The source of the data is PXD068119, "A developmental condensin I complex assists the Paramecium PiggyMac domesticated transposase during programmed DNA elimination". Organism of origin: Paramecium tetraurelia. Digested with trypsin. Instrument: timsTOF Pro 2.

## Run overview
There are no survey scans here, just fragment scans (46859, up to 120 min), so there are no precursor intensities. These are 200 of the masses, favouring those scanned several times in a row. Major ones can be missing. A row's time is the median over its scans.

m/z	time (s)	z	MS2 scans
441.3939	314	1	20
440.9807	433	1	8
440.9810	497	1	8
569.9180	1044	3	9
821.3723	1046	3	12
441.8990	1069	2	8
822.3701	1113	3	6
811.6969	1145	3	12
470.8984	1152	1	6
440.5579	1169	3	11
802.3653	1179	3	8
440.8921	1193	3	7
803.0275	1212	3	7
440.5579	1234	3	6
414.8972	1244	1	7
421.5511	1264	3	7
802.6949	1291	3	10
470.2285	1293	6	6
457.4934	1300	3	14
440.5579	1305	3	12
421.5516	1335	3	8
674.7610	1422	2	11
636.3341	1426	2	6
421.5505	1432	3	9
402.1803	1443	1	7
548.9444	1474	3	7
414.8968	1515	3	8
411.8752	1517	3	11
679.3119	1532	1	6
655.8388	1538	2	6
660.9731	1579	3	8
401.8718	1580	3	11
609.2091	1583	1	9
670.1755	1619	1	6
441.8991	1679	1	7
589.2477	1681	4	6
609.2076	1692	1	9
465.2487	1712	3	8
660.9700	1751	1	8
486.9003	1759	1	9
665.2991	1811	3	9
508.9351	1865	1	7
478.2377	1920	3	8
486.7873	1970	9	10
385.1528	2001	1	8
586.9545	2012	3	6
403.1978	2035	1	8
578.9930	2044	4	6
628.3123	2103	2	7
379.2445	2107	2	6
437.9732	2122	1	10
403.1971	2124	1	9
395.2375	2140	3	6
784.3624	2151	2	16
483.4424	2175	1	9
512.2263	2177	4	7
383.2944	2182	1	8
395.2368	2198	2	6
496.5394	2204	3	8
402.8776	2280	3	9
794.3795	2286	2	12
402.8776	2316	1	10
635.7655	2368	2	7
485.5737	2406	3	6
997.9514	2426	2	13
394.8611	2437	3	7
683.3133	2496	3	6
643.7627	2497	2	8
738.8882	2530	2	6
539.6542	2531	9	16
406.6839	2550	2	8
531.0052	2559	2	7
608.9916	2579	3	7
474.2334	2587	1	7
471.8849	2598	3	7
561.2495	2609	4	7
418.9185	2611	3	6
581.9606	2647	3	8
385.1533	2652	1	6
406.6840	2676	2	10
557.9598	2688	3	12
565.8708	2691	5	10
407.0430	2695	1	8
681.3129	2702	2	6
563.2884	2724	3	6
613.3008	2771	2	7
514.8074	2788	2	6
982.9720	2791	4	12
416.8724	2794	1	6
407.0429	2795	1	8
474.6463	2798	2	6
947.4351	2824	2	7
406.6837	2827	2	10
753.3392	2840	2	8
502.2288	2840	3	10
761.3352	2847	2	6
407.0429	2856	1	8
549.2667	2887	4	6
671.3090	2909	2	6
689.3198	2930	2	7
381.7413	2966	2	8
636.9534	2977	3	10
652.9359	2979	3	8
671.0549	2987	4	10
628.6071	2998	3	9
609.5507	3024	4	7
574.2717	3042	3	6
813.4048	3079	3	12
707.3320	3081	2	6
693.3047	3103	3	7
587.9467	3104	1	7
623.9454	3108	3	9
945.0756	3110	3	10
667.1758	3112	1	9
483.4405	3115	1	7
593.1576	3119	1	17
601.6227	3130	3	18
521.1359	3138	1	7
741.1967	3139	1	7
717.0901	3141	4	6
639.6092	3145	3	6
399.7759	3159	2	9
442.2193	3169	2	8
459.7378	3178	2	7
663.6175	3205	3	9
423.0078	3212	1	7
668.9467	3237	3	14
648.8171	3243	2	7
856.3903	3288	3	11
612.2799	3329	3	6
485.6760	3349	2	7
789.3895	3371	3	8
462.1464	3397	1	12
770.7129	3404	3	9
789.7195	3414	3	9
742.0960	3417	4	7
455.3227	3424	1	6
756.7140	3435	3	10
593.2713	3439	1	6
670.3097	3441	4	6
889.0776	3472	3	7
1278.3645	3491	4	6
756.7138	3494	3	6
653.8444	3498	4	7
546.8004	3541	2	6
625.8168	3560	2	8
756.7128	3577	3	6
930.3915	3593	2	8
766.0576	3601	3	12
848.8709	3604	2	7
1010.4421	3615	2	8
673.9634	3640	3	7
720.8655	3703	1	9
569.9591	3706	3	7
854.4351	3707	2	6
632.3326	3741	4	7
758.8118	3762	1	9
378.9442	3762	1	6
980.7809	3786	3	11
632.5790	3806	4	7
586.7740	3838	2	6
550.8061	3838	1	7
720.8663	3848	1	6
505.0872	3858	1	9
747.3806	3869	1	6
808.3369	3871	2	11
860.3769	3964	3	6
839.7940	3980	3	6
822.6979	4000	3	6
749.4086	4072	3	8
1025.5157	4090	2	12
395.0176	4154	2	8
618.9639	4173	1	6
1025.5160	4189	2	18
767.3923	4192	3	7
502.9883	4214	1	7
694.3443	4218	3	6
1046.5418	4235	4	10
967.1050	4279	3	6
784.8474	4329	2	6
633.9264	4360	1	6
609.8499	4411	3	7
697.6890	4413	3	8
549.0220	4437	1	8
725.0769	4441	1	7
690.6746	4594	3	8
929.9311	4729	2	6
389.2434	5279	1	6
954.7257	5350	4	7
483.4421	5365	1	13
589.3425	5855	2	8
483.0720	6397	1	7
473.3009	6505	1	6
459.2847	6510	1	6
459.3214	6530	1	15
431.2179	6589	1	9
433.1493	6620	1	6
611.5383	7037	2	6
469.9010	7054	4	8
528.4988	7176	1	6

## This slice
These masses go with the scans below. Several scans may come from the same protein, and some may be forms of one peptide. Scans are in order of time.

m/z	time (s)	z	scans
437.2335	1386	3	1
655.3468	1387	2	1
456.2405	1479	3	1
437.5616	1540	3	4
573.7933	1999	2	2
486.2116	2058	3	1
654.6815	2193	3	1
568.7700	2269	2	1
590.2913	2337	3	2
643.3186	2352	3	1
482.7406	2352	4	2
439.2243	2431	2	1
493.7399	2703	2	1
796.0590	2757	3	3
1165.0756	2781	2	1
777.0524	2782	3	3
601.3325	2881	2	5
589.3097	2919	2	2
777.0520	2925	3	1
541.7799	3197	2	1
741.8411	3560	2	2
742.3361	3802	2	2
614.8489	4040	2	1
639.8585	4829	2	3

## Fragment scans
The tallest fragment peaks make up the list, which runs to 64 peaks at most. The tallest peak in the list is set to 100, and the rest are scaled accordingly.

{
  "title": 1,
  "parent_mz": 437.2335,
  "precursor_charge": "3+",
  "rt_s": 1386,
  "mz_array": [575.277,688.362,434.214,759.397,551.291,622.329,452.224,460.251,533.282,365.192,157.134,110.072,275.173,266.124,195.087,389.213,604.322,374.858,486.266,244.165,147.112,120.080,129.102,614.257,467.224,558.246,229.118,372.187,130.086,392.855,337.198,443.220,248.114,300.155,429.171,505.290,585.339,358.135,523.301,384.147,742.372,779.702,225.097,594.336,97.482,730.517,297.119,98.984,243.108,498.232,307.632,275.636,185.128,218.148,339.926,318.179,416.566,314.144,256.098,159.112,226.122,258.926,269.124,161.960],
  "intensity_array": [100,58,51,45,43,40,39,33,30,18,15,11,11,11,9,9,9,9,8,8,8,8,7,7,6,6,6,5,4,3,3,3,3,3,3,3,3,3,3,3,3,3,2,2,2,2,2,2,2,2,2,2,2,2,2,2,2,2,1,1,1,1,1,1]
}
Suggested sequence: HGAVSVALDANGAK
How sure: 99%
Competing matches: none found
Protein: Chromosome undetermined scaffold_48, whole genome shotgun sequence (GSPATT00016207001, Q6PRD4)
Marked peaks:
m/z 147.112: y1 +K
m/z 218.148: y2 +A
m/z 275.173: y3 +G
m/z 389.213: y4 +N
m/z 460.251: y5 +A
m/z 575.277: y6 +D
m/z 688.362: y7 +L
m/z 759.397: y8 +A
m/z 195.087: b2 +HG
m/z 266.124: b3 +A
m/z 365.192: b4 +V
m/z 452.224: b5 +S
m/z 551.291: b6 +V
m/z 622.329: b7 +A
m/z 129.102: y1-H2O
m/z 130.086: y1-NH3
m/z 372.187: y4-NH3
m/z 443.220: y5-NH3
m/z 558.246: y6-NH3
m/z 742.372: y8-NH3
m/z 248.114: b3-H2O
m/z 434.214: b5-H2O
m/z 533.282: b6-H2O
m/z 604.322: b7-H2O
m/z 337.198: a4
m/z 523.301: a6
m/z 594.336: a7
m/z 157.134: int(AL-CO)
m/z 185.128: int(AL)
m/z 229.118: int(LD)
m/z 243.108: int(ANG)
m/z 300.155: int(ALD)
m/z 314.144: int(ANGA)
m/z 358.135: int(DANG)
m/z 110.072: immonium H

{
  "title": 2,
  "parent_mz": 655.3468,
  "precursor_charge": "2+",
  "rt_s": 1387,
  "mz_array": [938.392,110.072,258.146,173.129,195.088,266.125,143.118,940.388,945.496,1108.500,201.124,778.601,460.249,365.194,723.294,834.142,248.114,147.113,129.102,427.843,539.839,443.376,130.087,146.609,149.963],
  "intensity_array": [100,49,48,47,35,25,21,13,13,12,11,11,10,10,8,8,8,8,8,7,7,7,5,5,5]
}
Same neutral mass as scan 1, in a different charge state and at about the same time. Recurring here: scan 1's b2, b3, b4, y1 and y5.
Suggested sequence: HGAVSVALDANGAK
How sure: 90%
Competing matches: none found
Protein: Chromosome undetermined scaffold_48, whole genome shotgun sequence (GSPATT00016207001, Q6PRD4)
Marked peaks:
m/z 147.113: y1 +K
m/z 460.249: y5
m/z 945.496: y10
m/z 195.088: b2 +HG
m/z 266.125: b3 +A
m/z 365.194: b4 +V
m/z 129.102: y1-H2O
m/z 130.087: y1-NH3
m/z 201.124: y2-NH3
m/z 258.146: y3-NH3
m/z 248.114: b3-H2O
m/z 110.072: immonium H

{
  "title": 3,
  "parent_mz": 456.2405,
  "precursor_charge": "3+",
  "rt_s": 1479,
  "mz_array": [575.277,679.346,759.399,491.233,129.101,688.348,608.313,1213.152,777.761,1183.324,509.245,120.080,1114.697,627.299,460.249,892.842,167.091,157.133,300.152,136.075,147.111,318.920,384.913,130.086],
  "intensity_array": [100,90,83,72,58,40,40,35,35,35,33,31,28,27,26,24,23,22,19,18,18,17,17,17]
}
Suggested sequence: H(+57.02)GAVSVALDANGAK
How sure: 25%
Competing matches: (+57.02)-HGAVSVALDANGAK (10%)
Protein: Chromosome undetermined scaffold_48, whole genome shotgun sequence (GSPATT00016207001, Q6PRD4), if the peptide is right
Marked peaks (top candidate):
m/z 147.111: y1 +K
m/z 460.249: y5
m/z 575.277: y6 +D
m/z 759.399: y8 +AL
m/z 509.245: b5
m/z 608.313: b6 +V
m/z 679.346: b7 +A
m/z 129.101: y1-H2O
m/z 130.086: y1-NH3
m/z 491.233: b5-H2O
m/z 167.091: a1
m/z 300.152: int(ALD)

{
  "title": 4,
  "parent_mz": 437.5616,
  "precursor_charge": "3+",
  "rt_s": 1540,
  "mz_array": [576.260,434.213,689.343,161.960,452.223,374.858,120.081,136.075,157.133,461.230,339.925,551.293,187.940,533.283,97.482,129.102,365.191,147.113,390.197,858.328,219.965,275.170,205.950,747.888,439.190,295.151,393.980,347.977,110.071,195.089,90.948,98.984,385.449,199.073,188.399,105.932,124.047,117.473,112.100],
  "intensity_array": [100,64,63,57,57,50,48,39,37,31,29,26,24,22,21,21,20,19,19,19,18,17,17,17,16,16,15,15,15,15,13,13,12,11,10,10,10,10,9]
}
Against scan 2, the neutral mass is about 0.98 Da heavier. Shared peaks include that scan's b2, b4 and y1. Moved by the same mass: that scan's y5 to 461.230.
Suggested sequence: HGAVSVALDAN(+0.98)GAK
How sure: 99%
Competing matches: none found
Protein: Chromosome undetermined scaffold_48, whole genome shotgun sequence (GSPATT00016207001, Q6PRD4)
Marked peaks:
m/z 147.113: y1 +K
m/z 275.170: y3 +GA
m/z 390.197: y4 +N(+0.98)
m/z 461.230: y5 +A
m/z 576.260: y6 +D
m/z 689.343: y7 +L
m/z 195.089: b2 +HG
m/z 365.191: b4 +AV
m/z 452.223: b5 +S
m/z 551.293: b6 +V
m/z 129.102: y1-H2O
m/z 434.213: b5-H2O
m/z 533.283: b6-H2O
m/z 110.071: immonium H

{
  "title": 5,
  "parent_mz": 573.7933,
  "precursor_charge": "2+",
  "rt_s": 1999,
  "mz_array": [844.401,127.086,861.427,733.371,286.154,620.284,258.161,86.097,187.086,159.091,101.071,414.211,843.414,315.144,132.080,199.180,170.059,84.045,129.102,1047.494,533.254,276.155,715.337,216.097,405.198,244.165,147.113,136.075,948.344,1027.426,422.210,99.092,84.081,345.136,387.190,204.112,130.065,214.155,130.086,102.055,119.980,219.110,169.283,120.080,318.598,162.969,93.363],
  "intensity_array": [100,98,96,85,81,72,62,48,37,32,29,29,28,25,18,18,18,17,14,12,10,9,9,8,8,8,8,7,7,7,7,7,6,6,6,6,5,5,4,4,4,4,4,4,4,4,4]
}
Suggested sequence: VWQISQEEK
How sure: 99%
Competing matches: none found
Protein: Chromosome undetermined scaffold_48, whole genome shotgun sequence (GSPATT00016207001, Q6PRD4)
Marked peaks:
m/z 147.113: y1 +K
m/z 276.155: y2 +E
m/z 405.198: y3 +E
m/z 533.254: y4 +Q
m/z 620.284: y5 +S
m/z 733.371: y6 +I
m/z 861.427: y7 +Q
m/z 1047.494: y8 +W
m/z 286.154: b2 +VW
m/z 414.211: b3 +Q
m/z 129.102: y1-H2O
m/z 130.086: y1-NH3
m/z 387.190: y3-H2O
m/z 843.414: y7-H2O
m/z 844.401: y7-NH3
m/z 422.210: y7-H2O++
m/z 258.161: a2
m/z 216.097: int(SQ)
m/z 315.144: int(WQ)
m/z 84.045: immonium E-H2O
m/z 84.081: immonium K-NH3
m/z 86.097: immonium L/I
m/z 101.071: immonium Q
m/z 102.055: immonium E
m/z 159.091: immonium W

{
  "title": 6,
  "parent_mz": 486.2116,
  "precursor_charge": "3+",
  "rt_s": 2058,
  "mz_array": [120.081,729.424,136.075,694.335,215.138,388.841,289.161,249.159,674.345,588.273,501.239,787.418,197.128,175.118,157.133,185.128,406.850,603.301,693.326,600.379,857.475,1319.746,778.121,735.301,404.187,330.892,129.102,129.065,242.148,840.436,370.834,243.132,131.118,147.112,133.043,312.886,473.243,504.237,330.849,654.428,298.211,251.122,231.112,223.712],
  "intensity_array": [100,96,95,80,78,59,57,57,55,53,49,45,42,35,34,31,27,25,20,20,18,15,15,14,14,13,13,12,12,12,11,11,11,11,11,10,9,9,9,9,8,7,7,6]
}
Suggested sequence: EIFTC(+57.02)AM(+15.99)SPDNR
How sure: 99%
Competing matches: none found
Protein: Chromosome undetermined scaffold_48, whole genome shotgun sequence (GSPATT00016207001, Q6PRD4)
Marked peaks:
m/z 175.118: y1 +R
m/z 289.161: y2 +N
m/z 404.187: y3 +D
m/z 501.239: y4 +P
m/z 251.122: y4++
m/z 588.273: y5 +S
m/z 735.301: y6 +M(+15.99)
m/z 243.132: b2 +EI
m/z 473.243: b4-H2O
m/z 215.138: a2
m/z 120.081: immonium F
m/z 133.043: immonium C(cam)

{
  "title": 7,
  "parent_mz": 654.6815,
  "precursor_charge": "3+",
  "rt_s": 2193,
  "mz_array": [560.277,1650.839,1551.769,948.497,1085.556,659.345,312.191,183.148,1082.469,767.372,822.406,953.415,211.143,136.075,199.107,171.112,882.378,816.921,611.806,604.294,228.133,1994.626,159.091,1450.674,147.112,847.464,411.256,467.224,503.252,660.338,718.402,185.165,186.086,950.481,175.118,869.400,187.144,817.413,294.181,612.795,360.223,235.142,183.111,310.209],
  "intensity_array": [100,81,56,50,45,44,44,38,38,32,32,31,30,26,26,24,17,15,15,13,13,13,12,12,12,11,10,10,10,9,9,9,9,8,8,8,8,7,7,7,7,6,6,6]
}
Suggested sequence: TPIVTLDHHTETSVAGGVK
How sure: 99%
Competing matches: none found
Protein: Chromosome undetermined scaffold_48, whole genome shotgun sequence (GSPATT00016207001, Q6PRD4)
Marked peaks:
m/z 147.112: y1 +K
m/z 360.223: y4 +GGV
m/z 718.402: y8
m/z 948.497: y10 +TE
m/z 1085.556: y11 +H
m/z 611.806: y12++ +H
m/z 1551.769: y15 +TLD
m/z 1650.839: y16 +V
m/z 199.107: b2 +TP
m/z 312.191: b3 +I
m/z 411.256: b4 +V
m/z 816.921: y16-H2O++
m/z 817.413: y16-NH3++
m/z 294.181: b3-H2O
m/z 171.112: a2
m/z 183.148: int(PI-CO)
m/z 186.086: int(AGG)
m/z 211.143: int(PI)
m/z 228.133: int(VAG)
m/z 310.209: int(PIV)
m/z 467.224: int(TLDH)

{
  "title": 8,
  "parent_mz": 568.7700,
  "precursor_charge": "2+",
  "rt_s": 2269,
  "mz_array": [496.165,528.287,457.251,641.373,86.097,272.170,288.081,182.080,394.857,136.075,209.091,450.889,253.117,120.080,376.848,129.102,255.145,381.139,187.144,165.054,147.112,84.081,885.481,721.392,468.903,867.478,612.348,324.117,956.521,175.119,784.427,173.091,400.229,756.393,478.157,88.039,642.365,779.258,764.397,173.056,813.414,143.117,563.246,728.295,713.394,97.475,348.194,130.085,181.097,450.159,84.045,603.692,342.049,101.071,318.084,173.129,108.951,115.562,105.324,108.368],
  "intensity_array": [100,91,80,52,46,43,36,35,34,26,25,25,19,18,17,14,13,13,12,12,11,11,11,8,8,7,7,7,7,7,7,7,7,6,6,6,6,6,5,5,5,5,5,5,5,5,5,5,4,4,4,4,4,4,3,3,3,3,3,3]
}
Suggested sequence: (-17.03)-QPDGDLAGQPR
How sure: 99%
Competing matches: none found
Protein: Chromosome undetermined scaffold_48, whole genome shotgun sequence (GSPATT00016207001, Q6PRD4)
Marked peaks:
m/z 175.119: y1 +R
m/z 272.170: y2 +P
m/z 400.229: y3 +Q
m/z 457.251: y4 +G
m/z 528.287: y5 +A
m/z 641.373: y6 +L
m/z 756.393: y7 +D
m/z 813.414: y8 +G
m/z 209.091: b2 +(-17.03)-QP
m/z 324.117: b3 +D
m/z 381.139: b4 +G
m/z 496.165: b5 +D
m/z 255.145: y2-NH3
m/z 478.157: b5-H2O
m/z 84.045: a1
m/z 181.097: a2
m/z 173.056: int(DG)
m/z 288.081: int(DGD)
m/z 86.097: immonium L/I
m/z 88.039: immonium D
m/z 101.071: immonium Q

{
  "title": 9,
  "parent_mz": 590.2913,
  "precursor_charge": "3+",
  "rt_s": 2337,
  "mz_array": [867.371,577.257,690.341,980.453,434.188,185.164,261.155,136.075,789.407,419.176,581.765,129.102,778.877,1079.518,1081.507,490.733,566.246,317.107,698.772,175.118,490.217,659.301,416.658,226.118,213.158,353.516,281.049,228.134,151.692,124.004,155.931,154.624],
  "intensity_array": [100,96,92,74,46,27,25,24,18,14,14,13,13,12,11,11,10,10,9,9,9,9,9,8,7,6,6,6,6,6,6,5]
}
Suggested sequence: GHSHFVSDLVLSNDNK
How sure: 99%
Competing matches: none found
Protein: Chromosome undetermined scaffold_48, whole genome shotgun sequence (GSPATT00016207001, Q6PRD4)
Marked peaks:
m/z 261.155: y2 +NK
m/z 490.217: y4 +ND
m/z 577.257: y5 +S
m/z 690.341: y6 +L
m/z 789.407: y7 +V
m/z 419.176: b4
m/z 566.246: b5 +F
m/z 867.371: b8 +VSD
m/z 434.188: b8++
m/z 980.453: b9 +L
m/z 490.733: b9++
m/z 1079.518: b10 +V
m/z 129.102: y1-H2O
m/z 778.877: y14-H2O++
m/z 185.164: int(LV-CO)
m/z 213.158: int(LV)
m/z 317.107: int(SND)

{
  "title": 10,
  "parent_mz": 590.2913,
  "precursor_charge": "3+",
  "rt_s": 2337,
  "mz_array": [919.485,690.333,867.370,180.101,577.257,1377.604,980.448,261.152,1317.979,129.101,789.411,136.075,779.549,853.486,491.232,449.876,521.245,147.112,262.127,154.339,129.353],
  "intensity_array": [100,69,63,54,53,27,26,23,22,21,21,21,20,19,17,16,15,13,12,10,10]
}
Same precursor as scan 9 and at about the same time. Shared peaks include scan 9's b8, b9, y2, y5, y6 and y7.
Suggested sequence: GHSHFVSDLVLSNDNK
How sure: 90%
Competing matches: none found
Protein: Chromosome undetermined scaffold_48, whole genome shotgun sequence (GSPATT00016207001, Q6PRD4)
Marked peaks:
m/z 147.112: y1 +K
m/z 261.152: y2 +N
m/z 577.257: y5 +SND
m/z 690.333: y6 +L
m/z 789.411: y7 +V
m/z 867.370: b8
m/z 980.448: b9 +L
m/z 129.101: y1-H2O

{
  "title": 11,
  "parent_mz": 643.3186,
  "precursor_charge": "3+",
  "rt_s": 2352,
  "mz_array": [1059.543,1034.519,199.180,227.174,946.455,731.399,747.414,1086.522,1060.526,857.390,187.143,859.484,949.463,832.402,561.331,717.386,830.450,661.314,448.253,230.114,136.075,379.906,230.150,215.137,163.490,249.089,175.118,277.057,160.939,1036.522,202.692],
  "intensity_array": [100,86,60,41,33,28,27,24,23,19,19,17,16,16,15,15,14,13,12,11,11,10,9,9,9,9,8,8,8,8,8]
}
Suggested sequence: LTQTNHFHSDWISSVR
How sure: 90%
Competing matches: none found
Protein: Chromosome undetermined scaffold_48, whole genome shotgun sequence (GSPATT00016207001, Q6PRD4)
Marked peaks:
m/z 175.118: y1 +R
m/z 448.253: y4 +SSV
m/z 561.331: y5 +I
m/z 747.414: y6 +W
m/z 949.463: y8 +SD
m/z 1086.522: y9 +H
m/z 857.390: y14++
m/z 215.137: b2 +LT
m/z 187.143: a2

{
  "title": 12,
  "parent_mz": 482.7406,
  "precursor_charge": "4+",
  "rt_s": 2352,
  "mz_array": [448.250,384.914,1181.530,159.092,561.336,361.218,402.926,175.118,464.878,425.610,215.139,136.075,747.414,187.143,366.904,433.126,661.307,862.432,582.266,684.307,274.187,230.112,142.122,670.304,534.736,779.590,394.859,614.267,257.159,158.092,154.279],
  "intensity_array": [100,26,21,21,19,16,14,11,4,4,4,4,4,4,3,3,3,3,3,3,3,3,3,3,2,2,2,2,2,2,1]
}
Same neutral mass as scan 11, in a different charge state and at about the same time. The peaks in common include that scan's b2, y1, y4, y5 and y6.
Suggested sequence: LTQTNHFHSDWISSVR
How sure: 99%
Competing matches: none found
Protein: Chromosome undetermined scaffold_48, whole genome shotgun sequence (GSPATT00016207001, Q6PRD4)
Marked peaks:
m/z 175.118: y1 +R
m/z 274.187: y2 +V
m/z 361.218: y3 +S
m/z 448.250: y4 +S
m/z 561.336: y5 +I
m/z 747.414: y6 +W
m/z 862.432: y7 +D
m/z 215.139: b2 +LT
m/z 1181.530: b10
m/z 684.307: b11++ +W
m/z 158.092: y1-NH3
m/z 257.159: y2-NH3
m/z 582.266: b10-H2O++
m/z 187.143: a2
m/z 230.112: int(TQ)
m/z 159.092: immonium W

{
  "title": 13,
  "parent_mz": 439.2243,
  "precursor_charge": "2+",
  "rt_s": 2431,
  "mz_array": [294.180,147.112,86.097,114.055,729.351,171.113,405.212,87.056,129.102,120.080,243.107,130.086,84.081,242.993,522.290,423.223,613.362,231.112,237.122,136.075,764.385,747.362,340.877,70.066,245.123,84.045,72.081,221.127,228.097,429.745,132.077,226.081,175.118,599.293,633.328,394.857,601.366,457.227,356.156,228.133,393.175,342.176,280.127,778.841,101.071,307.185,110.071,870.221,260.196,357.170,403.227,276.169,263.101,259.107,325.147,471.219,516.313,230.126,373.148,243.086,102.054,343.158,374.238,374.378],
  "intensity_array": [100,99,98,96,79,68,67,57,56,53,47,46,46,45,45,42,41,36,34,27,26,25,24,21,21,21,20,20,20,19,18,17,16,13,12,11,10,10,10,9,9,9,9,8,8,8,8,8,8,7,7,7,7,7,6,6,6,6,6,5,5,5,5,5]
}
Suggested sequence: (+42.01)-ANQVEFK
How sure: 99%
Competing matches: none found
Protein: Chromosome undetermined scaffold_48, whole genome shotgun sequence (GSPATT00016207001, Q6PRD4)
Marked peaks:
m/z 147.112: y1 +K
m/z 294.180: y2 +F
m/z 423.223: y3 +E
m/z 522.290: y4 +V
m/z 764.385: y6 +NQ
m/z 114.055: b1 +(+42.01)-A
m/z 228.097: b2 +N
m/z 356.156: b3 +Q
m/z 129.102: y1-H2O
m/z 130.086: y1-NH3
m/z 276.169: y2-H2O
m/z 405.212: y3-H2O
m/z 633.328: y5-NH3
m/z 747.362: y6-NH3
m/z 342.176: int(NQV)
m/z 471.219: int(NQVE)
m/z 72.081: immonium V
m/z 84.045: immonium E-H2O
m/z 84.081: immonium K-NH3
m/z 87.056: immonium N
m/z 101.071: immonium Q
m/z 102.054: immonium E
m/z 120.080: immonium F

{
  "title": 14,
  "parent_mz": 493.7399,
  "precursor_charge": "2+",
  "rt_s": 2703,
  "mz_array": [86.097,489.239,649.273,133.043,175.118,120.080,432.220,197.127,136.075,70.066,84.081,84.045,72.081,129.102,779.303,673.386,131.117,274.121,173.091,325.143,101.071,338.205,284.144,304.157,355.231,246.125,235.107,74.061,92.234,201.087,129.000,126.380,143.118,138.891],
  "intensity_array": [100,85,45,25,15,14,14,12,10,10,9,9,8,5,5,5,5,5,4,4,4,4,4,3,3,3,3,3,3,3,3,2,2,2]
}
Suggested sequence: (-17.03)-QILC(+57.02)GGAER
How sure: 99%
Competing matches: none found
Protein: Chromosome undetermined scaffold_48, whole genome shotgun sequence (GSPATT00016207001, Q6PRD4)
Marked peaks:
m/z 175.118: y1 +R
m/z 304.157: y2 +E
m/z 432.220: y4 +GA
m/z 489.239: y5 +G
m/z 649.273: y6 +C(+57.02)
m/z 325.143: y6++
m/z 338.205: b3 +(-17.03)-QIL
m/z 84.045: a1
m/z 197.127: a2
m/z 173.091: int(AE-CO)
m/z 201.087: int(AE)
m/z 246.125: int(LC(+57.02)-CO)
m/z 274.121: int(LC(+57.02))
m/z 86.097: immonium L/I
m/z 101.071: immonium Q
m/z 133.043: immonium C(cam)

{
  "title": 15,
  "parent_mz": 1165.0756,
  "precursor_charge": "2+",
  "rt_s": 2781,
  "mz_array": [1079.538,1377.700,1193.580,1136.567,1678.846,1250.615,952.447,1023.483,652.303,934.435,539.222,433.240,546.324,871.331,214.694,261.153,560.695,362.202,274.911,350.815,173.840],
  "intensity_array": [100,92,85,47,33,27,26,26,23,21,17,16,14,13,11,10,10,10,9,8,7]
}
Suggested sequence: AHDSQINSVAINPSGEYIATGGK
How sure: 90%
Competing matches: none found
Protein: Chromosome undetermined scaffold_48, whole genome shotgun sequence (GSPATT00016207001, Q6PRD4)
Marked peaks:
m/z 261.153: y3 +GGK
m/z 362.202: y4 +T
m/z 433.240: y5 +A
m/z 546.324: y6 +I
m/z 1079.538: y11
m/z 1193.580: y12 +N
m/z 1377.700: y14 +AI
m/z 539.222: b5
m/z 652.303: b6 +I
m/z 952.447: b9 +NSV
m/z 1023.483: b10 +A
m/z 1136.567: b11 +I
m/z 1250.615: b12 +N
m/z 934.435: b9-H2O

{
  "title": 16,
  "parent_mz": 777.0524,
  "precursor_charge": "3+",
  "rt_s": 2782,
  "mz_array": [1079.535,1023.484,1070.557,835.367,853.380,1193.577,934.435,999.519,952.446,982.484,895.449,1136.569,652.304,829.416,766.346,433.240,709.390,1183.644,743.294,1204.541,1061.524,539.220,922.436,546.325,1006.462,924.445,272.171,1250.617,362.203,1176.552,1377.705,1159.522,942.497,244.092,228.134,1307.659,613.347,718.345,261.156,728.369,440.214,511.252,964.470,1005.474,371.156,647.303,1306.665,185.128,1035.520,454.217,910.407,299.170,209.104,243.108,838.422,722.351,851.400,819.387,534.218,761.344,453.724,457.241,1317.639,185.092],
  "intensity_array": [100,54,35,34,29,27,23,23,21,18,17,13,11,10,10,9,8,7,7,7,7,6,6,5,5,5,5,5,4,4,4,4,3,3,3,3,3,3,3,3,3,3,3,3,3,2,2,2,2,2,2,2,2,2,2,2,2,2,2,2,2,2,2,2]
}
Same neutral mass as scan 15, in a different charge state and at about the same time. The peaks in common include that scan's b12, y3, y4, y5, y6, y11, y12 and y14.
Suggested sequence: AHDSQINSVAINPSGEYIATGGK
How sure: 99%
Competing matches: none found
Protein: Chromosome undetermined scaffold_48, whole genome shotgun sequence (GSPATT00016207001, Q6PRD4)
Marked peaks:
m/z 261.156: y3 +GGK
m/z 362.203: y4 +T
m/z 433.240: y5 +A
m/z 546.325: y6 +I
m/z 709.390: y7 +Y
m/z 838.422: y8 +E
m/z 895.449: y9 +G
m/z 982.484: y10 +S
m/z 1079.535: y11 +P
m/z 1193.577: y12 +N
m/z 1306.665: y13 +I
m/z 1377.705: y14 +A
m/z 209.104: b2 +AH
m/z 539.220: b5 +DSQ
m/z 652.304: b6 +I
m/z 766.346: b7 +N
m/z 853.380: b8 +S
m/z 952.446: b9 +V
m/z 1023.484: b10 +A
m/z 1136.569: b11 +I
m/z 1250.617: b12 +N
m/z 964.470: y10-H2O
m/z 1061.524: y11-H2O
m/z 1176.552: y12-NH3
m/z 835.367: b8-H2O
m/z 934.435: b9-H2O
m/z 1005.474: b10-H2O
m/z 1006.462: b10-NH3
m/z 185.092: int(PS)
m/z 185.128: int(AI)
m/z 228.134: int(IN)
m/z 299.170: int(AIN)
m/z 371.156: int(PSGE)
m/z 534.218: int(PSGEY)
m/z 647.303: int(PSGEYI)
m/z 1307.659: y13 isotope
Probably mixed in: GANEIAGLTDQNVPR/2 at m/z 777.90, with b3 243.108, y2 272.171, y6 728.369, y7 829.416, y8 942.497, y9 999.519, y10 1070.557, y11 1183.644

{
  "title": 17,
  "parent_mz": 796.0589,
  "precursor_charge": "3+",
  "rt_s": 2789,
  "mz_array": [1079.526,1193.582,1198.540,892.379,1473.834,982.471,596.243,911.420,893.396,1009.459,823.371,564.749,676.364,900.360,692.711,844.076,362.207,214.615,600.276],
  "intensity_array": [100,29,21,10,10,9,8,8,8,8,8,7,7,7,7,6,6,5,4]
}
Suggested sequence: (+57.02)-AHDSQINSVAINPSGEYIATGGK
How sure: 15%
Competing matches: AH(+57.02)DSQINSVAINPSGEYIATGGK (15%); AHD(+57.02)SQINSVAINPSGEYIATGGK (10%)
Protein: Chromosome undetermined scaffold_48, whole genome shotgun sequence (GSPATT00016207001, Q6PRD4), if the peptide is right
Marked peaks (top candidate):
m/z 362.207: y4
m/z 982.471: y10
m/z 1079.526: y11 +P
m/z 596.243: b5
m/z 823.371: b7 +IN
m/z 1009.459: b9 +SV
m/z 1193.582: b11 +AI
m/z 892.379: b8-H2O

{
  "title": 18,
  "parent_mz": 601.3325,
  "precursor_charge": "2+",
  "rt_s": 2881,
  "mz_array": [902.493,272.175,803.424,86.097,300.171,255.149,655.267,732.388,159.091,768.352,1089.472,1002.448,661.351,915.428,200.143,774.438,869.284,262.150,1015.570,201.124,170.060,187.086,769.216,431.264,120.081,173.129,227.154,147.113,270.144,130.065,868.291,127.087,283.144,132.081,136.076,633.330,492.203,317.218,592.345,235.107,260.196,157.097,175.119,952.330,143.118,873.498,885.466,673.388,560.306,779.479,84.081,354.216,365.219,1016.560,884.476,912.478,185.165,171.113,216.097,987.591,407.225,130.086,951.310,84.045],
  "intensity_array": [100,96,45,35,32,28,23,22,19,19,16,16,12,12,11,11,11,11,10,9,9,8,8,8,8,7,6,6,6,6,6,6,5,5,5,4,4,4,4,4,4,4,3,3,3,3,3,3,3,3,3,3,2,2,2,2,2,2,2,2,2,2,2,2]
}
Suggested sequence: WIVAATENGIK
How sure: 99%
Competing matches: none found
Protein: Chromosome undetermined scaffold_48, whole genome shotgun sequence (GSPATT00016207001, Q6PRD4)
Marked peaks:
m/z 147.113: y1 +K
m/z 260.196: y2 +I
m/z 317.218: y3 +G
m/z 431.264: y4 +N
m/z 560.306: y5 +E
m/z 661.351: y6 +T
m/z 732.388: y7 +A
m/z 803.424: y8 +A
m/z 902.493: y9 +V
m/z 1015.570: y10 +I
m/z 300.171: b2 +WI
m/z 130.086: y1-NH3
m/z 884.476: y9-H2O
m/z 885.466: y9-NH3
m/z 272.175: a2
m/z 143.118: int(VA-CO)
m/z 171.113: int(VA)
m/z 84.045: immonium E-H2O
m/z 84.081: immonium K-NH3
m/z 86.097: immonium L/I
m/z 159.091: immonium W

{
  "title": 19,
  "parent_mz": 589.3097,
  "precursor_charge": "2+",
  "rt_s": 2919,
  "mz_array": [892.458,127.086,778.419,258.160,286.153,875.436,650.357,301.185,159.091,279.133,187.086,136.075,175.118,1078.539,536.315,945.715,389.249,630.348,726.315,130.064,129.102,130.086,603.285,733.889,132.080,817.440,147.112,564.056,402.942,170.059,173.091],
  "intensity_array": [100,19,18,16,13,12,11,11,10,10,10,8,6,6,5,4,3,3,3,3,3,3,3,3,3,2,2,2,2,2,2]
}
Suggested sequence: VWNQNFTIR
How sure: 99%
Competing matches: none found
Protein: Chromosome undetermined scaffold_48, whole genome shotgun sequence (GSPATT00016207001, Q6PRD4)
Marked peaks:
m/z 175.118: y1 +R
m/z 389.249: y3 +TI
m/z 536.315: y4 +F
m/z 650.357: y5 +N
m/z 778.419: y6 +Q
m/z 892.458: y7 +N
m/z 1078.539: y8 +W
m/z 286.153: b2 +VW
m/z 875.436: y7-NH3
m/z 258.160: a2
m/z 159.091: immonium W

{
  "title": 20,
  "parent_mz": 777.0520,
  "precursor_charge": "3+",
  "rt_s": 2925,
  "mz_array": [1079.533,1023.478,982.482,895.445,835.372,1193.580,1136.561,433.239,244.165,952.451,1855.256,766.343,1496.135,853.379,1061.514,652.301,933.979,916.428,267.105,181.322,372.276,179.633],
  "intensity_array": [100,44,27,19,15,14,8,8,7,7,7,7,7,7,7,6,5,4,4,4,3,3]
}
Same precursor as scan 16, but 2 min later. The peaks in common include that scan's b9, b10, b11, y5, y9, y10, y11 and y12.
Suggested sequence: AHDSQINSVAINPSGEYIATGGK
How sure: 90%
Competing matches: none found
Protein: Chromosome undetermined scaffold_48, whole genome shotgun sequence (GSPATT00016207001, Q6PRD4)
Marked peaks:
m/z 433.239: y5
m/z 895.445: y9
m/z 982.482: y10 +S
m/z 1079.533: y11 +P
m/z 1193.580: y12 +N
m/z 652.301: b6
m/z 766.343: b7 +N
m/z 853.379: b8 +S
m/z 952.451: b9 +V
m/z 1023.478: b10 +A
m/z 1136.561: b11 +I
m/z 1061.514: y11-H2O
m/z 835.372: b8-H2O

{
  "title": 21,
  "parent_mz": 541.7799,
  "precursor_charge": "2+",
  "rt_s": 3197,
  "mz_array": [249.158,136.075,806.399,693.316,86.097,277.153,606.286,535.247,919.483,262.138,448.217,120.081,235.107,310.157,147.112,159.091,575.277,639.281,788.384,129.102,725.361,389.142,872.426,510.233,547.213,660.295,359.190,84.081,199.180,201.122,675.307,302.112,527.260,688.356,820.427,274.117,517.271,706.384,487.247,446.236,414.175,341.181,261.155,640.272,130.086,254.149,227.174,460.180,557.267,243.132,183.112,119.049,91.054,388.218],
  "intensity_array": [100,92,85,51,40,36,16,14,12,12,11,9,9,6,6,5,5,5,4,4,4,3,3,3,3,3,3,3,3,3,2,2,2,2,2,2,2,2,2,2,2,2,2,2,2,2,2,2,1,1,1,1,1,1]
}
Suggested sequence: YLLSASWDK
How sure: 99%
Competing matches: none found
Protein: Chromosome undetermined scaffold_48, whole genome shotgun sequence (GSPATT00016207001, Q6PRD4)
Marked peaks:
m/z 147.112: y1 +K
m/z 262.138: y2 +D
m/z 448.217: y3 +W
m/z 535.247: y4 +S
m/z 606.286: y5 +A
m/z 693.316: y6 +S
m/z 806.399: y7 +L
m/z 919.483: y8 +L
m/z 277.153: b2 +YL
m/z 129.102: y1-H2O
m/z 130.086: y1-NH3
m/z 675.307: y6-H2O
m/z 788.384: y7-H2O
m/z 249.158: a2
m/z 183.112: int(LS-H2O)
m/z 199.180: int(LL-CO)
m/z 201.122: int(LS)
m/z 227.174: int(LL)
m/z 274.117: int(SW)
m/z 302.112: int(WD)
m/z 359.190: int(LSAS)
m/z 389.142: int(SWD)
m/z 460.180: int(ASWD)
m/z 84.081: immonium K-NH3
m/z 86.097: immonium L/I
m/z 136.075: immonium Y
m/z 159.091: immonium W

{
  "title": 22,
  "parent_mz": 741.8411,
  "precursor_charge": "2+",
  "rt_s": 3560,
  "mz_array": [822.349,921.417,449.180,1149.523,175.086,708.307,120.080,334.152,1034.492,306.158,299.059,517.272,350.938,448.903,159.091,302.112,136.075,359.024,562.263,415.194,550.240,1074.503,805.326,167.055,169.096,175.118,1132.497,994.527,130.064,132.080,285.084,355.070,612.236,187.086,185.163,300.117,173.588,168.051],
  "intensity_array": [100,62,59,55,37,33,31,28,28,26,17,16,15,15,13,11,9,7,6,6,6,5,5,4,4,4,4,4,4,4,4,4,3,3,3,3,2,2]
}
Suggested sequence: FWDLVNGTC(+57.02)TNR
How sure: 99%
Competing matches: none found
Protein: Chromosome undetermined scaffold_48, whole genome shotgun sequence (GSPATT00016207001, Q6PRD4)
Marked peaks:
m/z 175.118: y1 +R
m/z 550.240: y4 +C(+57.02)TN
m/z 708.307: y6 +GT
m/z 822.349: y7 +N
m/z 921.417: y8 +V
m/z 1034.492: y9 +L
m/z 1149.523: y10 +D
m/z 334.152: b2 +FW
m/z 449.180: b3 +D
m/z 562.263: b4 +L
m/z 805.326: y7-NH3
m/z 1132.497: y10-NH3
m/z 306.158: a2
m/z 302.112: int(WD)
m/z 415.194: int(WDL)
m/z 120.080: immonium F
m/z 159.091: immonium W

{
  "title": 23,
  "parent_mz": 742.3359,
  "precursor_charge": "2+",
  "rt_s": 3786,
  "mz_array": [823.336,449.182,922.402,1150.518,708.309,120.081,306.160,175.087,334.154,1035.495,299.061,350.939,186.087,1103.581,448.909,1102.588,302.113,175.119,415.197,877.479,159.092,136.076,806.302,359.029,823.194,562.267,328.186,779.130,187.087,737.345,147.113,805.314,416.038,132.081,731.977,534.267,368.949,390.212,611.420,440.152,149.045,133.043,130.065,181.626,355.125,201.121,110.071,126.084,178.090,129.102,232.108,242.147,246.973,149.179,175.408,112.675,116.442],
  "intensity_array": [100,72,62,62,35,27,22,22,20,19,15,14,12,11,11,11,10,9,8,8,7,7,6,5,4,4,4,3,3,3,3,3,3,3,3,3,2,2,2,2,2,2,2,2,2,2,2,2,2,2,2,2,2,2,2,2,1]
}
Against scan 22, this peptide measures about 0.99 Da heavier. The peaks in common include that scan's b2, b3, b4, y1 and y6. Shifted by that mass: that scan's y7 to 823.336, y8 to 922.402, y9 to 1035.495, y10 to 1150.518.
Suggested sequence: FWDLVN(+0.98)GTC(+57.02)TNR
How sure: 99%
Competing matches: none found
Protein: Chromosome undetermined scaffold_48, whole genome shotgun sequence (GSPATT00016207001, Q6PRD4)
Marked peaks:
m/z 175.119: y1 +R
m/z 390.212: y3 +TN
m/z 708.309: y6 +GTC(+57.02)
m/z 823.336: y7 +N(+0.98)
m/z 922.402: y8 +V
m/z 1035.495: y9 +L
m/z 1150.518: y10 +D
m/z 334.154: b2 +FW
m/z 449.182: b3 +D
m/z 562.267: b4 +L
m/z 806.302: y7-NH3
m/z 306.160: a2
m/z 302.113: int(WD)
m/z 328.186: int(DLV)
m/z 415.197: int(WDL)
m/z 120.081: immonium F
m/z 133.043: immonium C(cam)
m/z 159.092: immonium W

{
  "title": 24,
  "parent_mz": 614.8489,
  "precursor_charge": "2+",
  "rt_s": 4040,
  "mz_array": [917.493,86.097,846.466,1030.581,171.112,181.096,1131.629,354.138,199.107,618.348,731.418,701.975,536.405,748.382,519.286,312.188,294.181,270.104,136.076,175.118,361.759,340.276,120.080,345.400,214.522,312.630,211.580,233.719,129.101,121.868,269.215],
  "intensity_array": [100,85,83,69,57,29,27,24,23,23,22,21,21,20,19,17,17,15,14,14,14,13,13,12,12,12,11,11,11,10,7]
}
Suggested sequence: PTLADLVISGSR
How sure: 99%
Competing matches: none found
Protein: Chromosome undetermined scaffold_48, whole genome shotgun sequence (GSPATT00016207001, Q6PRD4)
Marked peaks:
m/z 175.118: y1 +R
m/z 519.286: y5
m/z 618.348: y6 +V
m/z 846.466: y8 +DL
m/z 917.493: y9 +A
m/z 1030.581: y10 +L
m/z 1131.629: y11 +T
m/z 199.107: b2 +PT
m/z 312.188: b3 +L
m/z 181.096: b2-H2O
m/z 294.181: b3-H2O
m/z 171.112: a2
m/z 86.097: immonium L/I

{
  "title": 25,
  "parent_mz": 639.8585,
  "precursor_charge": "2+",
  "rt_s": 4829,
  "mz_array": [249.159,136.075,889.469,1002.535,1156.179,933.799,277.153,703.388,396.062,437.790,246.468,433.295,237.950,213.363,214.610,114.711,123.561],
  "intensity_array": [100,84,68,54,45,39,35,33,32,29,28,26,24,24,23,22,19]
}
Suggested sequence: LYIWNITDLK
How sure: 90%
Competing matches: none found
Protein: Chromosome undetermined scaffold_48, whole genome shotgun sequence (GSPATT00016207001, Q6PRD4)
Marked peaks:
m/z 703.388: y6
m/z 889.469: y7 +W
m/z 277.153: b2 +LY
m/z 249.159: a2
m/z 136.075: immonium Y

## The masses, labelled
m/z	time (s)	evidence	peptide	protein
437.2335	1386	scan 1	HGAVSVALDANGAK	Chromosome undetermined scaffold_48, whole genome shotgun sequence (Q6PRD4)
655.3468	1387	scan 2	HGAVSVALDANGAK	Chromosome undetermined scaffold_48, whole genome shotgun sequence (Q6PRD4)
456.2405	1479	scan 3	H(+57.02)GAVSVALDANGAK (only a guess)	Chromosome undetermined scaffold_48, whole genome shotgun sequence (Q6PRD4), if the peptide is right
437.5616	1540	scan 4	HGAVSVALDAN(+0.98)GAK	Chromosome undetermined scaffold_48, whole genome shotgun sequence (Q6PRD4)
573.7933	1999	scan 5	VWQISQEEK	Chromosome undetermined scaffold_48, whole genome shotgun sequence (Q6PRD4)
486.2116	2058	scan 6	EIFTC(+57.02)AM(+15.99)SPDNR	Chromosome undetermined scaffold_48, whole genome shotgun sequence (Q6PRD4)
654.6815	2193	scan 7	TPIVTLDHHTETSVAGGVK	Chromosome undetermined scaffold_48, whole genome shotgun sequence (Q6PRD4)
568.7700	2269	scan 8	(-17.03)-QPDGDLAGQPR	Chromosome undetermined scaffold_48, whole genome shotgun sequence (Q6PRD4)
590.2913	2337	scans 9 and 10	GHSHFVSDLVLSNDNK	Chromosome undetermined scaffold_48, whole genome shotgun sequence (Q6PRD4)
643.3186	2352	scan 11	LTQTNHFHSDWISSVR	Chromosome undetermined scaffold_48, whole genome shotgun sequence (Q6PRD4)
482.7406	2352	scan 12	LTQTNHFHSDWISSVR	Chromosome undetermined scaffold_48, whole genome shotgun sequence (Q6PRD4)
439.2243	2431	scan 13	(+42.01)-ANQVEFK	Chromosome undetermined scaffold_48, whole genome shotgun sequence (Q6PRD4)
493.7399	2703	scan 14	(-17.03)-QILC(+57.02)GGAER	Chromosome undetermined scaffold_48, whole genome shotgun sequence (Q6PRD4)
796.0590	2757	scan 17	(+57.02)-AHDSQINSVAINPSGEYIATGGK (only a guess)	Chromosome undetermined scaffold_48, whole genome shotgun sequence (Q6PRD4), if the peptide is right
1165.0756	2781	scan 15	AHDSQINSVAINPSGEYIATGGK	Chromosome undetermined scaffold_48, whole genome shotgun sequence (Q6PRD4)
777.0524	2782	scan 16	AHDSQINSVAINPSGEYIATGGK	Chromosome undetermined scaffold_48, whole genome shotgun sequence (Q6PRD4)
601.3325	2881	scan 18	WIVAATENGIK	Chromosome undetermined scaffold_48, whole genome shotgun sequence (Q6PRD4)
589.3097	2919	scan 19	VWNQNFTIR	Chromosome undetermined scaffold_48, whole genome shotgun sequence (Q6PRD4)
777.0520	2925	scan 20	AHDSQINSVAINPSGEYIATGGK	Chromosome undetermined scaffold_48, whole genome shotgun sequence (Q6PRD4)
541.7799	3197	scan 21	YLLSASWDK	Chromosome undetermined scaffold_48, whole genome shotgun sequence (Q6PRD4)
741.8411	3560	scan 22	FWDLVNGTC(+57.02)TNR	Chromosome undetermined scaffold_48, whole genome shotgun sequence (Q6PRD4)
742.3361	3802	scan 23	FWDLVN(+0.98)GTC(+57.02)TNR	Chromosome undetermined scaffold_48, whole genome shotgun sequence (Q6PRD4)
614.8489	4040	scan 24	PTLADLVISGSR	Chromosome undetermined scaffold_48, whole genome shotgun sequence (Q6PRD4)
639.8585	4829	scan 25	LYIWNITDLK	Chromosome undetermined scaffold_48, whole genome shotgun sequence (Q6PRD4)

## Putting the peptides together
- Scans 1, 2, 4, 5, 6, 7, 8, 9, 10, 11, 12, 13, 14, 15, 16, 18, 19, 20, 21, 22, 23, 24 and 25: 16 peptides of Chromosome undetermined scaffold_48, whole genome shotgun sequence (GSPATT00016207001, Q6PRD4). These scans cover residues 2-8, 29-40, 52-62, 67-91, 95-106, 113-133, 146-161, 184-192, 197-219, 223-232, 255-274, 279-297 and 302-315 of its 334 residues. Scans 3 and 17 may belong here too.